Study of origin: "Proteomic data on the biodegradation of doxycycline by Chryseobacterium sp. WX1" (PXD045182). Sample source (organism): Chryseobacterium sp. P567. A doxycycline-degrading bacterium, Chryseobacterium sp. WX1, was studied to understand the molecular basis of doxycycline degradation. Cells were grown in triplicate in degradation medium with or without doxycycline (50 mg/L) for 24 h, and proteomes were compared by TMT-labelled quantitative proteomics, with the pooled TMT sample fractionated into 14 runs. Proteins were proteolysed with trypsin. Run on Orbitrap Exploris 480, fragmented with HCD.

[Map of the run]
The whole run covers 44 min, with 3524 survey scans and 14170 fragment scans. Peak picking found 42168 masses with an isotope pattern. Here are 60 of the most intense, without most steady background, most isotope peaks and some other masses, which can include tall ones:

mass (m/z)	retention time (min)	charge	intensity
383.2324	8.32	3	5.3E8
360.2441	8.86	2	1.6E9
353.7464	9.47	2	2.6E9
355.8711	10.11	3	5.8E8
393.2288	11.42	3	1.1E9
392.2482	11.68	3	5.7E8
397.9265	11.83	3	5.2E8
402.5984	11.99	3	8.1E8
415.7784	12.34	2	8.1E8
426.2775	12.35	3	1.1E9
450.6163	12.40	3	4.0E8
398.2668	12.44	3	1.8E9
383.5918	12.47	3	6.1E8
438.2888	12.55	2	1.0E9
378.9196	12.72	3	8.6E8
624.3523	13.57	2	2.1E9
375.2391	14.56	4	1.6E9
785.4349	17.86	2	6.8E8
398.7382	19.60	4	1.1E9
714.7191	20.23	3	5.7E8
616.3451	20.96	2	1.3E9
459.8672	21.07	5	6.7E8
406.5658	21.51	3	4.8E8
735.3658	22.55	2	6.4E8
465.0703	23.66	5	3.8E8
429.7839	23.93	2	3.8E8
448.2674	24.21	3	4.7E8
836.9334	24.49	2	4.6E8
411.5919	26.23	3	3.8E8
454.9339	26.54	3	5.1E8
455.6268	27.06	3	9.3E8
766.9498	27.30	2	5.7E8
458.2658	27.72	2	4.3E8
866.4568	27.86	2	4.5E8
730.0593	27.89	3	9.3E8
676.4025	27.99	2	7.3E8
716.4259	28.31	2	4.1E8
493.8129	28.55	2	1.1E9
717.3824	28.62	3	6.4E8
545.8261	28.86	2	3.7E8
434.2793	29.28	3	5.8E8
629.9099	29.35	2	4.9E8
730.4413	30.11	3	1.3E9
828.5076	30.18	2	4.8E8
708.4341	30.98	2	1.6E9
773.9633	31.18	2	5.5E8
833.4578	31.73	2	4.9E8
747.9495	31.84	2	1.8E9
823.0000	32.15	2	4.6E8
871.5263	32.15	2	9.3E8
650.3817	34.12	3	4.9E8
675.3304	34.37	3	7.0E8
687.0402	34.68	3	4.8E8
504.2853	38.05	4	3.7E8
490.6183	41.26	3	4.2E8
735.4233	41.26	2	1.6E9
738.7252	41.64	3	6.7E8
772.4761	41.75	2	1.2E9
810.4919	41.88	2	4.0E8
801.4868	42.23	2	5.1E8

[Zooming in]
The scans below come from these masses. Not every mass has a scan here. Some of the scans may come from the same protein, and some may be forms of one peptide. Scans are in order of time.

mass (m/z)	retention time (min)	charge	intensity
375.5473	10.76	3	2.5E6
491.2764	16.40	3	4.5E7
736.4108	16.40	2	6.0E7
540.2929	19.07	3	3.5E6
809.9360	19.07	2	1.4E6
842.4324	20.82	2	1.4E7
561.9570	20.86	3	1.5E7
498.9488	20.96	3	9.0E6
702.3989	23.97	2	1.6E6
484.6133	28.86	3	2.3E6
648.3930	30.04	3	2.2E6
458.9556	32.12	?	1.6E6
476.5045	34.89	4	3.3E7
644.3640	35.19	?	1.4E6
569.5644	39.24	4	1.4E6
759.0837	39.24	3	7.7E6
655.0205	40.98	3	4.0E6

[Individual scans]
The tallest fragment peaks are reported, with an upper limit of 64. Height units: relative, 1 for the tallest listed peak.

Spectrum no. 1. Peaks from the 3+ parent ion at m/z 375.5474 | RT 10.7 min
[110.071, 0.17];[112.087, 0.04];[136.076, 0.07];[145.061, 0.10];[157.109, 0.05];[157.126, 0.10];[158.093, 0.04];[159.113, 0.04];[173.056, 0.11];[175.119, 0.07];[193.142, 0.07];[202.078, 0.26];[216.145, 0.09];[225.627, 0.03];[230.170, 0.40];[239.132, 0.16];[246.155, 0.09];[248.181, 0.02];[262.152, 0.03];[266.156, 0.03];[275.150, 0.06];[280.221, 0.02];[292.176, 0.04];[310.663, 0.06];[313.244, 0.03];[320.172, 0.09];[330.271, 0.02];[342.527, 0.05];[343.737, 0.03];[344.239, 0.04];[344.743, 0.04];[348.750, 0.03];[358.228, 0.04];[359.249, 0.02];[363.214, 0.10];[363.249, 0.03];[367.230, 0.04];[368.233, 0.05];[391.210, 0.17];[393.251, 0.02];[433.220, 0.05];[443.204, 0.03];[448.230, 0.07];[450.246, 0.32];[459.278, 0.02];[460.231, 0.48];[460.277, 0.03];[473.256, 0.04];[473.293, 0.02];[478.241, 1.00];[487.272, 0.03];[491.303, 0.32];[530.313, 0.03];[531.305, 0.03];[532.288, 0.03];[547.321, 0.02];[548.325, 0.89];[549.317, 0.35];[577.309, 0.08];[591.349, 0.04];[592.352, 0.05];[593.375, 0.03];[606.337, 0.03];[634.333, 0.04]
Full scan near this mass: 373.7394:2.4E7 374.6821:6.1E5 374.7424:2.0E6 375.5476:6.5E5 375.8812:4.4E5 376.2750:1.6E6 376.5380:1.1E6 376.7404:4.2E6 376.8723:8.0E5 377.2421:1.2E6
Putative peptide: RYASVGDK(+229.16)
Chance of being right: 95%
Also possible: none
Protein: Large ribosomal subunit protein uL14 (rplN, A0A1Z3W7C2, Chryseobacterium indologenes)
What each peak is:
y2	491.30
y2++	246.16
y3	548.33
b2	320.17
b3	391.21
b4	478.24
b5	577.31
b6	634.33
y1-NH3	359.25
y2-H2O	473.29
y3-H2O	530.31
y3-NH3++	266.16
b4-H2O	460.23
a2	292.18
a3	363.21
a4	450.25
a5	549.32
a6	606.34
GD-CO internal	145.06
GD internal	173.06
immonium R-NH3	112.09
immonium Y	136.08
cleaved tag	230.17

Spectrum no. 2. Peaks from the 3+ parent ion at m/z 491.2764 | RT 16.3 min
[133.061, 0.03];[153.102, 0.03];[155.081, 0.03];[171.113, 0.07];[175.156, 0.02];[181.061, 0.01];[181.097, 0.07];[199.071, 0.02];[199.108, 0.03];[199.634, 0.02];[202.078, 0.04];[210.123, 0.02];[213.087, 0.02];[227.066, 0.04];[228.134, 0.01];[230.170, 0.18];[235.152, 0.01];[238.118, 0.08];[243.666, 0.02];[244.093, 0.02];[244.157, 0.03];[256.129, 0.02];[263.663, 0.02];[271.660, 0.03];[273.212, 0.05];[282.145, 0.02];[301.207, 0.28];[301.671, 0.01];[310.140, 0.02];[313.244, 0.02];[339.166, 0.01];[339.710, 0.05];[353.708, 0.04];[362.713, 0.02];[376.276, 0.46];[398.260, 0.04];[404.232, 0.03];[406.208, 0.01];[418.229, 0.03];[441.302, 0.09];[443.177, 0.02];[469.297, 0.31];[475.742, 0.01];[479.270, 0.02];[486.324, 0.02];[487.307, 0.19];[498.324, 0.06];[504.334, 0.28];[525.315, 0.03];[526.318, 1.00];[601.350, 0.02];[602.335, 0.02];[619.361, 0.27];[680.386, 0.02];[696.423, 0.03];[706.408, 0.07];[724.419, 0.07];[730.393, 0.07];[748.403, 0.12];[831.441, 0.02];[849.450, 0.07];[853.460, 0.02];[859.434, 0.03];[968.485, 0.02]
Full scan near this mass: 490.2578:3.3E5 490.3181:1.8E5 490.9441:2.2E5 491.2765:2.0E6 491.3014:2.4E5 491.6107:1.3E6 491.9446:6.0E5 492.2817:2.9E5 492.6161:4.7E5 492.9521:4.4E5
Putative peptide: (+229.16)-APAGPTEDQK(+229.16)
Chance of being right: 99%
Also possible: none
Protein: Large-conductance mechanosensitive channel (mscL, A0A411DLW3, Chryseobacterium indologenes)
What each peak is:
y1	376.28
y2	504.33
y3	619.36
y4	748.40
y5	849.45
b1	301.21
b2	398.26
b3	469.30
b4	526.32
b6	724.42
b7	853.46
b8	968.49
y2-H2O	486.32
y2-NH3	487.31
y2-NH3++	244.16
y3-H2O	601.35
y3-NH3	602.34
y3-NH3++	301.67
y4-H2O	730.39
y5-H2O	831.44
b6-H2O	706.41
a1	273.21
a3	441.30
a4	498.32
a6	696.42
GP internal	155.08
PT-CO internal	171.11
PT-H2O internal	181.10
PT internal	199.11
GPT-H2O internal	238.12
DQ internal	244.09
GPT internal	256.13
PTED internal	443.18
cleaved tag	230.17

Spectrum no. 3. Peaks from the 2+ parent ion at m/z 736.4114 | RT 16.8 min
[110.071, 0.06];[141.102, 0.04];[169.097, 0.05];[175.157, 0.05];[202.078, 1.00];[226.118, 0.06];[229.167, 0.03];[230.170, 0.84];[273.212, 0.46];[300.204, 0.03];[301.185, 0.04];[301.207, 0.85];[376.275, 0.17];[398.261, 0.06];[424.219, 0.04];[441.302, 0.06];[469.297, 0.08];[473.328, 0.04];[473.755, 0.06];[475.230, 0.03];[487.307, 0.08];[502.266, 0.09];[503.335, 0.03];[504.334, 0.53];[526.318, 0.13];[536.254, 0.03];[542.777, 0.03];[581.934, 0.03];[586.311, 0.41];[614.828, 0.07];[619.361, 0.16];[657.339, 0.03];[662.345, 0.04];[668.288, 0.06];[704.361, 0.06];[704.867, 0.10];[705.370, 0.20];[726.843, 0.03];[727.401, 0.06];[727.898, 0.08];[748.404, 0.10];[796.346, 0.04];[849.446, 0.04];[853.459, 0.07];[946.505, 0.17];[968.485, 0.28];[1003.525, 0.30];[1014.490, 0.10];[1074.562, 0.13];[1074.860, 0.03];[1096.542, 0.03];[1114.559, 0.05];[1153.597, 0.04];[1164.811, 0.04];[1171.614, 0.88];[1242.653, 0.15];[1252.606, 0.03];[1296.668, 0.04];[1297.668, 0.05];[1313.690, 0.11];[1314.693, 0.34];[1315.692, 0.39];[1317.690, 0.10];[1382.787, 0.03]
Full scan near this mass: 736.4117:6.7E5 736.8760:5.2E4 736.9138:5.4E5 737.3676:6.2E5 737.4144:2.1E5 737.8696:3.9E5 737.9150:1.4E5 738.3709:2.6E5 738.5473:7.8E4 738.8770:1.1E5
The same neutral mass as scan 2, at another charge. The peaks in common include scan 2's b4, b7, b8, y1, y2, y3, y4 and y5.
Putative peptide: (+229.16)-APAGPTEDQK(+229.16)
Chance of being right: 99%
Also possible: none
Protein: Large-conductance mechanosensitive channel (mscL, A0A411DLW3, Chryseobacterium indologenes)
What each peak is:
y1	376.28
y2	504.33
y3	619.36
y4	748.40
y5	849.45
y6	946.51
y6++	473.76
y7	1003.53
y7++	502.27
y8	1074.56
y9	1171.61
y9++	586.31
b1	301.21
b2	398.26
b3	469.30
b4	526.32
b7	853.46
b8	968.49
b9	1096.54
y2-NH3	487.31
y9-H2O	1153.60
a1	273.21
a3	441.30
prec-H2O++	727.40
prec-NH3++	727.90
PA-CO internal	141.10
PA internal	169.10
PAG internal	226.12
PAGPT internal	424.22
cleaved tag	230.17

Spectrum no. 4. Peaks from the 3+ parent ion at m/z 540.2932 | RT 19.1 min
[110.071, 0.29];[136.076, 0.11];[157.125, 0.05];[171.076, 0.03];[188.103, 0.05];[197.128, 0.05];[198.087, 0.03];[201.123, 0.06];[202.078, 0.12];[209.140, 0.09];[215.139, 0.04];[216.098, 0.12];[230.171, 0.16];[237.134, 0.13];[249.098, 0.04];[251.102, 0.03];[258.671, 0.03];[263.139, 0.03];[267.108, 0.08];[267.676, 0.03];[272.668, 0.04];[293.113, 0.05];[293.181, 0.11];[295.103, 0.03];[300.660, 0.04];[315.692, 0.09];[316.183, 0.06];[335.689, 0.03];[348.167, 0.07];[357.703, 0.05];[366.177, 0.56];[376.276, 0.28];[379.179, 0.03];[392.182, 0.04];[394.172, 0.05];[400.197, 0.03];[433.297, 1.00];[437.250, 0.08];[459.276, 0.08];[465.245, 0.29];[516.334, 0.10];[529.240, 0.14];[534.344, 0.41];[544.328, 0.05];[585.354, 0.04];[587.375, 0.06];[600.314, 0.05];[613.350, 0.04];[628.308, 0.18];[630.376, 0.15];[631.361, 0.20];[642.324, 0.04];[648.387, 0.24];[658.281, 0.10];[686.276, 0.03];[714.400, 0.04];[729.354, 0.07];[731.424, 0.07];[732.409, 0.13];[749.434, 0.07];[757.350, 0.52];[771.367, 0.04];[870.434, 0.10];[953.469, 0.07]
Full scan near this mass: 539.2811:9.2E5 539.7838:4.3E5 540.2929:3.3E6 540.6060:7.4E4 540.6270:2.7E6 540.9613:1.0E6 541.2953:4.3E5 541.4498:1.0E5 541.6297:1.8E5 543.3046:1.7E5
Putative peptide: VEHVYEITNTGK(+229.16)
Chance of being right: 99%
Also possible: none
Protein: DUF1573 domain-containing protein (EU348_01980, A0A411DHZ0, Chryseobacterium indologenes)
What each peak is:
y1	376.28
y2	433.30
y3	534.34
y3++	267.68
y4	648.39
y5	749.43
b3	366.18
b4	465.25
b5	628.31
b6	757.35
b6++	379.18
b7	870.43
y3-H2O	516.33
y3-H2O++	258.67
y4-H2O	630.38
y4-NH3	631.36
y4-H2O++	315.69
y4-NH3++	316.18
y5-H2O	731.42
y5-NH3	732.41
b3-H2O	348.17
b8-H2O	953.47
a2	201.12
a4	437.25
a5	600.31
a6	729.35
TN-CO internal	188.10
IT-H2O internal	197.13
TN-H2O internal	198.09
HV-CO internal	209.14
IT internal	215.14
TN internal	216.10
HV internal	237.13
EH-H2O internal	249.10
VY internal	263.14
EH internal	267.11
YE internal	293.11
VYE internal	392.18
HVY internal	400.20
EHVY internal	529.24
immonium H	110.07
immonium Y	136.08
cleaved tag	230.17

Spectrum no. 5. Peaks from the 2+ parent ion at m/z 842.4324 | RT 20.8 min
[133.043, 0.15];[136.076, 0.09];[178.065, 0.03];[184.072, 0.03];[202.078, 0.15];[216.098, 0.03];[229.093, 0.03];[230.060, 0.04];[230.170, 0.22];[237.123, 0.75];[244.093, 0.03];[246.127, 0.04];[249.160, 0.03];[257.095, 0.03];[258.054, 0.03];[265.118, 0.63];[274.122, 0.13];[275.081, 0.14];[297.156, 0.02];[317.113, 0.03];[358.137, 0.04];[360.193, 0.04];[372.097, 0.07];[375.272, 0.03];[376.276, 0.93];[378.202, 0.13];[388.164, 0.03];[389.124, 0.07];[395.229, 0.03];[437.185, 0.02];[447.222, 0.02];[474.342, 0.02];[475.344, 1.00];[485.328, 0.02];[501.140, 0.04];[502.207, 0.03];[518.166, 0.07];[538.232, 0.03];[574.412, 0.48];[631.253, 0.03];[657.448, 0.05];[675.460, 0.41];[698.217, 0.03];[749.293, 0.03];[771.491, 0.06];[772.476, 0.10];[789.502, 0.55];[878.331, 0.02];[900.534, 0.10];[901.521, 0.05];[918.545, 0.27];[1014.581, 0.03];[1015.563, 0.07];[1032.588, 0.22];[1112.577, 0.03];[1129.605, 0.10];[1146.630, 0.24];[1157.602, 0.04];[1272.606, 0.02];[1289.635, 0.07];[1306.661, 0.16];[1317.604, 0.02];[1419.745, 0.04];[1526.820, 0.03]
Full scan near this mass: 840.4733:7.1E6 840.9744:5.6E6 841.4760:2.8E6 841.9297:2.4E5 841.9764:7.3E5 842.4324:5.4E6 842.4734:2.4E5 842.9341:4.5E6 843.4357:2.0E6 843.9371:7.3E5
Putative peptide: TYLC(+57.02)NNENTVVK(+229.16)
Chance of being right: 99%
Also possible: none
Protein: PKD domain-containing protein (EU348_11675, A0A411DN53, Chryseobacterium indologenes)
What each peak is:
y1	376.28
y2	475.34
y3	574.41
y4	675.46
y5	789.50
y6	918.55
y7	1032.59
y8	1146.63
y9	1306.66
y10	1419.75
b2	265.12
b3	378.20
b4	538.23
y4-H2O	657.45
y5-H2O	771.49
y5-NH3	772.48
y6-H2O	900.53
y6-NH3	901.52
y7-H2O	1014.58
y7-NH3	1015.56
y8-NH3	1129.61
y9-NH3	1289.64
b3-H2O	360.19
b6-NH3	749.29
b7-NH3	878.33
a2	237.12
NT internal	216.10
NN internal	229.09
NE internal	244.09
LC(+57.02)-CO internal	246.13
LC(+57.02) internal	274.12
C(+57.02)N internal	275.08
NNE internal	358.14
LC(+57.02)N internal	388.16
C(+57.02)NN internal	389.12
YLC(+57.02) internal	437.19
LC(+57.02)NN internal	502.21
C(+57.02)NNE internal	518.17
immonium C(cam)	133.04
immonium Y	136.08
cleaved tag	230.17

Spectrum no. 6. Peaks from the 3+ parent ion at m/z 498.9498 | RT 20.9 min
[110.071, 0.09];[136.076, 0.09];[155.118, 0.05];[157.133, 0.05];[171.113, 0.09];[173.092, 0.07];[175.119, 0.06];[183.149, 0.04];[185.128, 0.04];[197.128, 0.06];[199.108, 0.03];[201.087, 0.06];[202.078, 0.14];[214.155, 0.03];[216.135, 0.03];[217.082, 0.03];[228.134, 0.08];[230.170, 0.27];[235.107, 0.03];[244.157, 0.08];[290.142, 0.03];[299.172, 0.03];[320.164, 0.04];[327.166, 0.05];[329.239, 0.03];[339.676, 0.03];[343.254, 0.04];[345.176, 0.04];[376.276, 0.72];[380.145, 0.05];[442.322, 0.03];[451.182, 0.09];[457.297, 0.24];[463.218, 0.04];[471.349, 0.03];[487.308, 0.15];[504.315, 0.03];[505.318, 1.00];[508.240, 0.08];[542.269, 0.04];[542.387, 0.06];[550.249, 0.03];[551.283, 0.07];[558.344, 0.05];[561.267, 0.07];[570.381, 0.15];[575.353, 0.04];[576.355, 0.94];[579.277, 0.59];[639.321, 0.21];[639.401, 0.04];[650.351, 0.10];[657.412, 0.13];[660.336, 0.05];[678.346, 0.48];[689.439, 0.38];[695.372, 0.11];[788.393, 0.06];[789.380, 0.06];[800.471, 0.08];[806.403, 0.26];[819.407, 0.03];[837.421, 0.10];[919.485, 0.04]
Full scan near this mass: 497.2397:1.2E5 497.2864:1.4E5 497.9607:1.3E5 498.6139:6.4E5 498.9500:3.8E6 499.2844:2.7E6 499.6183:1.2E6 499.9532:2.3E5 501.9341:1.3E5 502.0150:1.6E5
Putative peptide: (+229.16)-INLSPTPTHER via the M+1 peak
Chance of being right: 80%
Also possible: none
Protein: Lrp/AsnC family transcriptional regulator (EU348_06825, A0A411DKL5, Chryseobacterium indologenes), if the peptide is right
What each peak is:
y1	175.12
y4	542.27
y5	639.32
y5++	320.16
y7	837.42
b1	343.25
b2	457.30
b3	570.38
b4	657.41
y7-H2O	819.41
b4-H2O	639.40
a3	542.39
immonium H	110.07
cleaved tag	230.17

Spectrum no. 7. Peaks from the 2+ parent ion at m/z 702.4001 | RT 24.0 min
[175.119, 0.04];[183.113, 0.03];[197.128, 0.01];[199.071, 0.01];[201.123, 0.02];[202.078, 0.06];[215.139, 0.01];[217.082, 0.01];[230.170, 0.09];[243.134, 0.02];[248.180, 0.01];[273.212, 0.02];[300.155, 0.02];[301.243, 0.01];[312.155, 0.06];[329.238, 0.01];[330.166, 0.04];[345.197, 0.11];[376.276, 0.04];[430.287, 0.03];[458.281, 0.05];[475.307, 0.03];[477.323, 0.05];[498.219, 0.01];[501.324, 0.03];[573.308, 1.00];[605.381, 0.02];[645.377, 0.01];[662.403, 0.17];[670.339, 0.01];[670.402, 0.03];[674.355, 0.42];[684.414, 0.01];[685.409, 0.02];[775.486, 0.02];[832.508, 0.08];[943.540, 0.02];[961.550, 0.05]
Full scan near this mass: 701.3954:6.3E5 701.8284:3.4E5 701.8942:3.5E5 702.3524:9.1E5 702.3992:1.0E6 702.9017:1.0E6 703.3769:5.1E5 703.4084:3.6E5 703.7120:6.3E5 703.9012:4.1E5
Putative peptide: LSEIEGIGQTK(+229.16)
Chance of being right: 99%
Also possible: none
Protein: Lrp/AsnC family transcriptional regulator (EU348_06825, A0A411DKL5, Chryseobacterium indologenes)
What each peak is:
y1	376.28
y2	477.32
y3	605.38
y4	662.40
y5	775.49
y6	832.51
y7	961.55
b2	201.12
b3	330.17
y4-NH3	645.38
y7-H2O	943.54
b2-H2O	183.11
b3-H2O	312.16
IEG internal	300.16
cleaved tag	230.17

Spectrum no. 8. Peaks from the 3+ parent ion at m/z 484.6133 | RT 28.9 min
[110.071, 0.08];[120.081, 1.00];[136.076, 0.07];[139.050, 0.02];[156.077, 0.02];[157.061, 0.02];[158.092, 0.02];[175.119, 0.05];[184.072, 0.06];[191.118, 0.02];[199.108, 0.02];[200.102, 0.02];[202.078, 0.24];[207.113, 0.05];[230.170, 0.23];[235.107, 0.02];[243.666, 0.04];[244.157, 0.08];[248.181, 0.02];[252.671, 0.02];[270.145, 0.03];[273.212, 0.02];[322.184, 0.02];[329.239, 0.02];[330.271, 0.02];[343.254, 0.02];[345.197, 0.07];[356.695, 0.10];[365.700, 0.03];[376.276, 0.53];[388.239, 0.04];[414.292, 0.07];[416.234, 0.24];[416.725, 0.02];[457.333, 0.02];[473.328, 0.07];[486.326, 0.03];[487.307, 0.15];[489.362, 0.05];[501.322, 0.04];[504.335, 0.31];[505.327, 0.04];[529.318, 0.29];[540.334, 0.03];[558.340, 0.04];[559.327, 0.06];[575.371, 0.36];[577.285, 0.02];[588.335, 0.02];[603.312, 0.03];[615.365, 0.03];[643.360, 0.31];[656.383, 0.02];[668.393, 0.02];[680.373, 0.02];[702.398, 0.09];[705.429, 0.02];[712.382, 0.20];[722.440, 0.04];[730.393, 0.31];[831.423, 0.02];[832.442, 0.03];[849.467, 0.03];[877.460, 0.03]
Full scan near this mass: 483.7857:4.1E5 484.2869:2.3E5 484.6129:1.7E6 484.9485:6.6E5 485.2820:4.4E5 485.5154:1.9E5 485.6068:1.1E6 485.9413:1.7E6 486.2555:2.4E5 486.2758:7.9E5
Putative peptide: (+229.16)-DALNSFAQK(+229.16)
Chance of being right: 99%
Also possible: none
Protein: Uncharacterized protein (EG352_01640, A0A1Z3VZE6, Chryseobacterium indologenes)
What each peak is:
y1	376.28
y2	504.34
y2++	252.67
y3	575.37
y4	722.44
b1	345.20
b2	416.23
b3	529.32
b4	643.36
b5	730.39
b6	877.46
y2-H2O	486.33
y2-NH3	487.31
y2-NH3++	244.16
y3-NH3	558.34
b5-H2O	712.38
a2	388.24
a3	501.32
a4	615.37
a5	702.40
a6	849.47
AQ internal	200.10
SF-CO internal	207.11
SF internal	235.11
immonium F	120.08
cleaved tag	230.17

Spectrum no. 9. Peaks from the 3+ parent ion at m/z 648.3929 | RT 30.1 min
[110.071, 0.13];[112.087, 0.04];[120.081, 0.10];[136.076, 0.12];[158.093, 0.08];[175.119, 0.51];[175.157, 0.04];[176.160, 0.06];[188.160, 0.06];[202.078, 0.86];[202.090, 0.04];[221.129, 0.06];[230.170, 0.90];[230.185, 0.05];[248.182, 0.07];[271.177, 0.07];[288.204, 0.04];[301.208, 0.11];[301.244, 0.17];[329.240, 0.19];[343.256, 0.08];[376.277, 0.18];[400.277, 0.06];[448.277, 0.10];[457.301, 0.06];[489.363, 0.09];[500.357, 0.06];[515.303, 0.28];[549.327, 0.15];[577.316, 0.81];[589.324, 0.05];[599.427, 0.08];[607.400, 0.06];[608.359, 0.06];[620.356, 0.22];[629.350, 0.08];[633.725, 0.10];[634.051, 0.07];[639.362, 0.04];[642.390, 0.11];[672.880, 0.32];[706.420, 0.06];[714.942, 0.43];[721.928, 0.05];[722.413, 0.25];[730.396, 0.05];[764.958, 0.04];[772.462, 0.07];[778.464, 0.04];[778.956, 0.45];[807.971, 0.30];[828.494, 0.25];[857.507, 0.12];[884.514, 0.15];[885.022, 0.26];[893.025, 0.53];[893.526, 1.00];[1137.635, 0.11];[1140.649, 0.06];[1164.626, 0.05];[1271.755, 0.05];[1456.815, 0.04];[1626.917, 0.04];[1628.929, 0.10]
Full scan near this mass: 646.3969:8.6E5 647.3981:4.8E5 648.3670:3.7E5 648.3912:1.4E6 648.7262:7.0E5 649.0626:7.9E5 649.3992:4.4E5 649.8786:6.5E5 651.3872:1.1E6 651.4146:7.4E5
Putative peptide: (+229.16)-VADNTGAK(+229.16)EVLVIR
Chance of being right: 99%
Also possible: none
Protein: Large ribosomal subunit protein uL14 (rplN, A0A1Z3W7C2, Chryseobacterium indologenes)
What each peak is:
y1	175.12
y2	288.20
y4	500.36
y5	599.43
y9++	607.40
y11++	714.94
y12++	772.46
y13++	807.97
b1	329.24
b2	400.28
b3	515.30
b4	629.35
b5	730.40
b8++	608.36
b9++	672.88
b10++	722.41
b11++	778.96
b12++	828.49
y1-NH3	158.09
y2-NH3	271.18
y11-NH3++	706.42
a1	301.24
prec-H2O+++	642.39
immonium R-NH3	112.09
cleaved tag	230.17

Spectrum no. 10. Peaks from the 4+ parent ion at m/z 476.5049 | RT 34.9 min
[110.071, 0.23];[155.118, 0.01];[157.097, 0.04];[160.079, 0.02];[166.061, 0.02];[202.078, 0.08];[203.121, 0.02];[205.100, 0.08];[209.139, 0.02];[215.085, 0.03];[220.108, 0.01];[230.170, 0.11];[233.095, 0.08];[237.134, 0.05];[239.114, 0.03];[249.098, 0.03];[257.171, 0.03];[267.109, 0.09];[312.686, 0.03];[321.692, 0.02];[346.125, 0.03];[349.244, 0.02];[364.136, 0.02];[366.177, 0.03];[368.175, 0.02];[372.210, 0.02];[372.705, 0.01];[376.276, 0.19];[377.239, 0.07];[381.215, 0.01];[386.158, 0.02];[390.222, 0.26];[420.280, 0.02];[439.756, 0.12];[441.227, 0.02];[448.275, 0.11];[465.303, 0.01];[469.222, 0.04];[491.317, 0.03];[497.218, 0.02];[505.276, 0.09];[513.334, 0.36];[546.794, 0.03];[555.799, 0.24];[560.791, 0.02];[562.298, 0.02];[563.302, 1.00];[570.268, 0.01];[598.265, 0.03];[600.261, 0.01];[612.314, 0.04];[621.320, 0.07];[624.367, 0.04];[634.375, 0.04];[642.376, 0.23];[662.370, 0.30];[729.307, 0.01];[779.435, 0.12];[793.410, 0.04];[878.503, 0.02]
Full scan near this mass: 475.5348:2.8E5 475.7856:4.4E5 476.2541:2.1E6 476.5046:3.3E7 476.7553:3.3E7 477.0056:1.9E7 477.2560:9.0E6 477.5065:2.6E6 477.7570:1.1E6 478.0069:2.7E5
Putative peptide: (+229.16)-FADVMTMVHEHK(+229.16)
Chance of being right: 99%
Also possible: none
Protein: ribose-phosphate diphosphokinase (EU348_18170, A0A411DRL4, Chryseobacterium indologenes)
What each peak is:
y1	376.28
y2	513.33
y2++	257.17
y3	642.38
y3++	321.69
y4	779.44
y4++	390.22
y5	878.50
y5++	439.76
y6++	505.28
y7++	555.80
y8++	621.32
b1	377.24
b2	448.28
b3	563.30
b4	662.37
b5	793.41
y3-H2O	624.37
y3-H2O++	312.69
y4-H2O++	381.22
y7-H2O++	546.79
y8-H2O++	612.31
a1	349.24
a2	420.28
a4	634.38
MT-CO internal	205.10
VH-CO internal	209.14
MT-H2O internal	215.09
MT internal	233.10
VH internal	237.13
HE-CO internal	239.11
HE-H2O internal	249.10
HE internal	267.11
MTM-H2O internal	346.13
MTM internal	364.14
VHE internal	366.18
MVH internal	368.18
TMVH internal	469.22
MVHE internal	497.22
immonium H	110.07
cleaved tag	230.17

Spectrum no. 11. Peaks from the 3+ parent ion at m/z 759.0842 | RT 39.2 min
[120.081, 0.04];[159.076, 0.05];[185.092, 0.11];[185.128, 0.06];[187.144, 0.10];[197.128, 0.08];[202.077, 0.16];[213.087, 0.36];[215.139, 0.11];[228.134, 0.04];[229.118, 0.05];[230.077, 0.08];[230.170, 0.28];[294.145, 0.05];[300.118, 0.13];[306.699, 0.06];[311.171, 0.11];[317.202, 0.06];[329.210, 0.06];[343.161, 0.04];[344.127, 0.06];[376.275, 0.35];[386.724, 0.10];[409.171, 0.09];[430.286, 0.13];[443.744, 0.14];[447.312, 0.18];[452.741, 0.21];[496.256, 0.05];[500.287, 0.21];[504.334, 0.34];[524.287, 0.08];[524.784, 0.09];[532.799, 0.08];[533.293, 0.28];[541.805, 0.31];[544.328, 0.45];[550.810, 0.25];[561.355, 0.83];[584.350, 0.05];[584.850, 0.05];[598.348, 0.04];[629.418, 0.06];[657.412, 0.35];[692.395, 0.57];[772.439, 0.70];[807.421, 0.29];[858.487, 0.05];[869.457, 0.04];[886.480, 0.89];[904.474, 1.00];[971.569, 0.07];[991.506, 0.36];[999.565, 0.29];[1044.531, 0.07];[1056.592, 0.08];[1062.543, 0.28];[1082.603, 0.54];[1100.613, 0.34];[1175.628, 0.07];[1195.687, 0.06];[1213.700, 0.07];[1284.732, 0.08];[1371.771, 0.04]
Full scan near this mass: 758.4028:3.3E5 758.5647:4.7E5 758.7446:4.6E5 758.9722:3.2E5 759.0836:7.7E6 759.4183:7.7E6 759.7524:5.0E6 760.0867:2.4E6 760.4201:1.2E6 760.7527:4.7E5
Putative peptide: (+229.16)-SLNLDNLTIASPDMGGAK(+229.16)
Chance of being right: 99%
Also possible: none
Protein: ribose-phosphate diphosphokinase (EU348_18170, A0A411DRL4, Chryseobacterium indologenes)
What each peak is:
y1	376.28
y2	447.31
y3	504.33
y4	561.36
y5	692.40
y6	807.42
y7	904.47
y7++	452.74
y8	991.51
y8++	496.26
y9	1062.54
y10	1175.63
b1	317.20
b2	430.29
b3	544.33
b4	657.41
b5	772.44
b6	886.48
b7	999.57
b8	1100.61
b9	1213.70
b10	1284.73
b11	1371.77
y9-H2O	1044.53
b6-NH3	869.46
b8-H2O	1082.60
b9-H2O	1195.69
a4	629.42
a6	858.49
a7	971.57
AS internal	159.08
SP internal	185.09
IA internal	185.13
LT-CO internal	187.14
LT-H2O internal	197.13
PD internal	213.09
LT internal	215.14
LN internal	228.13
LD internal	229.12
DN internal	230.08
SPD internal	300.12
NLD internal	343.16
PDM internal	344.13
cleaved tag	230.17

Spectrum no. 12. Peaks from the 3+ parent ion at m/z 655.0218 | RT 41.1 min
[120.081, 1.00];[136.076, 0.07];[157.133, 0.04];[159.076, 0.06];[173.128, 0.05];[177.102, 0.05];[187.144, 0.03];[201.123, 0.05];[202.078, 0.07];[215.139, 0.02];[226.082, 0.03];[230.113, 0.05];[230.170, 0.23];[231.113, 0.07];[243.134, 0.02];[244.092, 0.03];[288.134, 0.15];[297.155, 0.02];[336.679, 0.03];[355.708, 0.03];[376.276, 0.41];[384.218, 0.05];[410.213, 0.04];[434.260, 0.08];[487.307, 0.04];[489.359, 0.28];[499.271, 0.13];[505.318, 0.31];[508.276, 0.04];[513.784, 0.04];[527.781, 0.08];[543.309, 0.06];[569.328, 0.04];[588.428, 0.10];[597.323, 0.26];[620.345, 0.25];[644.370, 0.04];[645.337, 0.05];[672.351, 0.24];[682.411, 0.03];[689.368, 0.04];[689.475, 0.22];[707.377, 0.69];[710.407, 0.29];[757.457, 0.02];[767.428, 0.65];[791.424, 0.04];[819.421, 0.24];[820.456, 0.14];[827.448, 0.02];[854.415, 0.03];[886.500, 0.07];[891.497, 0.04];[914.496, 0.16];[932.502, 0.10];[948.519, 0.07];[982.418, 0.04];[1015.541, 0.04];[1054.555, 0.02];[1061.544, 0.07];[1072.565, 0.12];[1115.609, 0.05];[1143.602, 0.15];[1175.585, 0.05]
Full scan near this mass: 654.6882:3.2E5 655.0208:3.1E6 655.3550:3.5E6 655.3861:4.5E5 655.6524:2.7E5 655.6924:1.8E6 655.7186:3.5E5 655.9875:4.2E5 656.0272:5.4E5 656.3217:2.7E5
Putative peptide: (+229.16)-GFYLGFTGAISDEK(+229.16)
Chance of being right: 99%
Also possible: none
Protein: Hydrolase TatD (AOB46_16725, A0A0N0ZTF9, Chryseobacterium indologenes)
What each peak is:
y1	376.28
y2	505.32
y3	620.35
y4	707.38
y5	820.46
y6	891.50
y7	948.52
b2	434.26
b3	597.32
b4	710.41
b5	767.43
b6	914.50
b7	1015.54
b8	1072.57
b9	1143.60
y2-H2O	487.31
y4-H2O	689.37
b8-H2O	1054.56
a3	569.33
a4	682.41
a6	886.50
a9	1115.61
TG internal	159.08
IS-CO internal	173.13
IS internal	201.12
TGA internal	230.11
immonium F	120.08
immonium Y	136.08
cleaved tag	230.17

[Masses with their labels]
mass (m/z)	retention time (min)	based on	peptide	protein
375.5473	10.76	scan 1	RYASVGDK(+229.16)	rplN
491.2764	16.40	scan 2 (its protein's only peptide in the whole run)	(+229.16)-APAGPTEDQK(+229.16)	mscL (rests on one peptide)
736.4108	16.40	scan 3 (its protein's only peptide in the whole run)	(+229.16)-APAGPTEDQK(+229.16)	mscL (rests on one peptide)
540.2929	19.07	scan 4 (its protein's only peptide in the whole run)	VEHVYEITNTGK(+229.16)	DUF1573 domain-containing protein (A0A411DHZ0) (rests on one peptide)
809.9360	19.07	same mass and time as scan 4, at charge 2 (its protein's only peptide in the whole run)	VEHVYEITNTGK(+229.16)	DUF1573 domain-containing protein (A0A411DHZ0) (rests on one peptide)
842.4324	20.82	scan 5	TYLC(+57.02)NNENTVVK(+229.16)	PKD domain-containing protein (A0A411DN53)
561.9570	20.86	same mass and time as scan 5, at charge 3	TYLC(+57.02)NNENTVVK(+229.16)	PKD domain-containing protein (A0A411DN53)
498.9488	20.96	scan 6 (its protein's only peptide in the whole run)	(+229.16)-INLSPTPTHER via the M+1 peak (uncertain)	Lrp/AsnC family transcriptional regulator (A0A411DKL5), if the peptide is right (rests on one peptide)
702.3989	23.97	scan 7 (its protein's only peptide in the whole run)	LSEIEGIGQTK(+229.16)	Lrp/AsnC family transcriptional regulator (A0A411DKL5) (rests on one peptide)
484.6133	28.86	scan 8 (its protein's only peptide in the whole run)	(+229.16)-DALNSFAQK(+229.16)	Uncharacterized protein (A0A1Z3VZE6) (rests on one peptide)
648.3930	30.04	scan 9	(+229.16)-VADNTGAK(+229.16)EVLVIR	rplN
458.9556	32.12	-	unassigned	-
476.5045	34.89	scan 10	(+229.16)-FADVMTMVHEHK(+229.16)	ribose-phosphate diphosphokinase (A0A411DRL4)
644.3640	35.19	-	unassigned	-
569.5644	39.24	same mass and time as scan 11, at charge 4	(+229.16)-SLNLDNLTIASPDMGGAK(+229.16)	ribose-phosphate diphosphokinase (A0A411DRL4)
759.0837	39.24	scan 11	(+229.16)-SLNLDNLTIASPDMGGAK(+229.16)	ribose-phosphate diphosphokinase (A0A411DRL4)
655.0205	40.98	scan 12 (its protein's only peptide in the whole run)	(+229.16)-GFYLGFTGAISDEK(+229.16)	Hydrolase TatD (A0A0N0ZTF9) (rests on one peptide)

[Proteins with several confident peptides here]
- Scans 1 and 9: 2 peptides of Large ribosomal subunit protein uL14 (rplN, A0A1Z3W7C2, Chryseobacterium indologenes). These scans cover residues 10-23 and 31-38 of its 122 residues.
- Scans 10 and 11: 2 peptides of ribose-phosphate diphosphokinase (EU348_18170, A0A411DRL4, Chryseobacterium indologenes). These scans cover residues 158-175 and 293-304 of its 312 residues.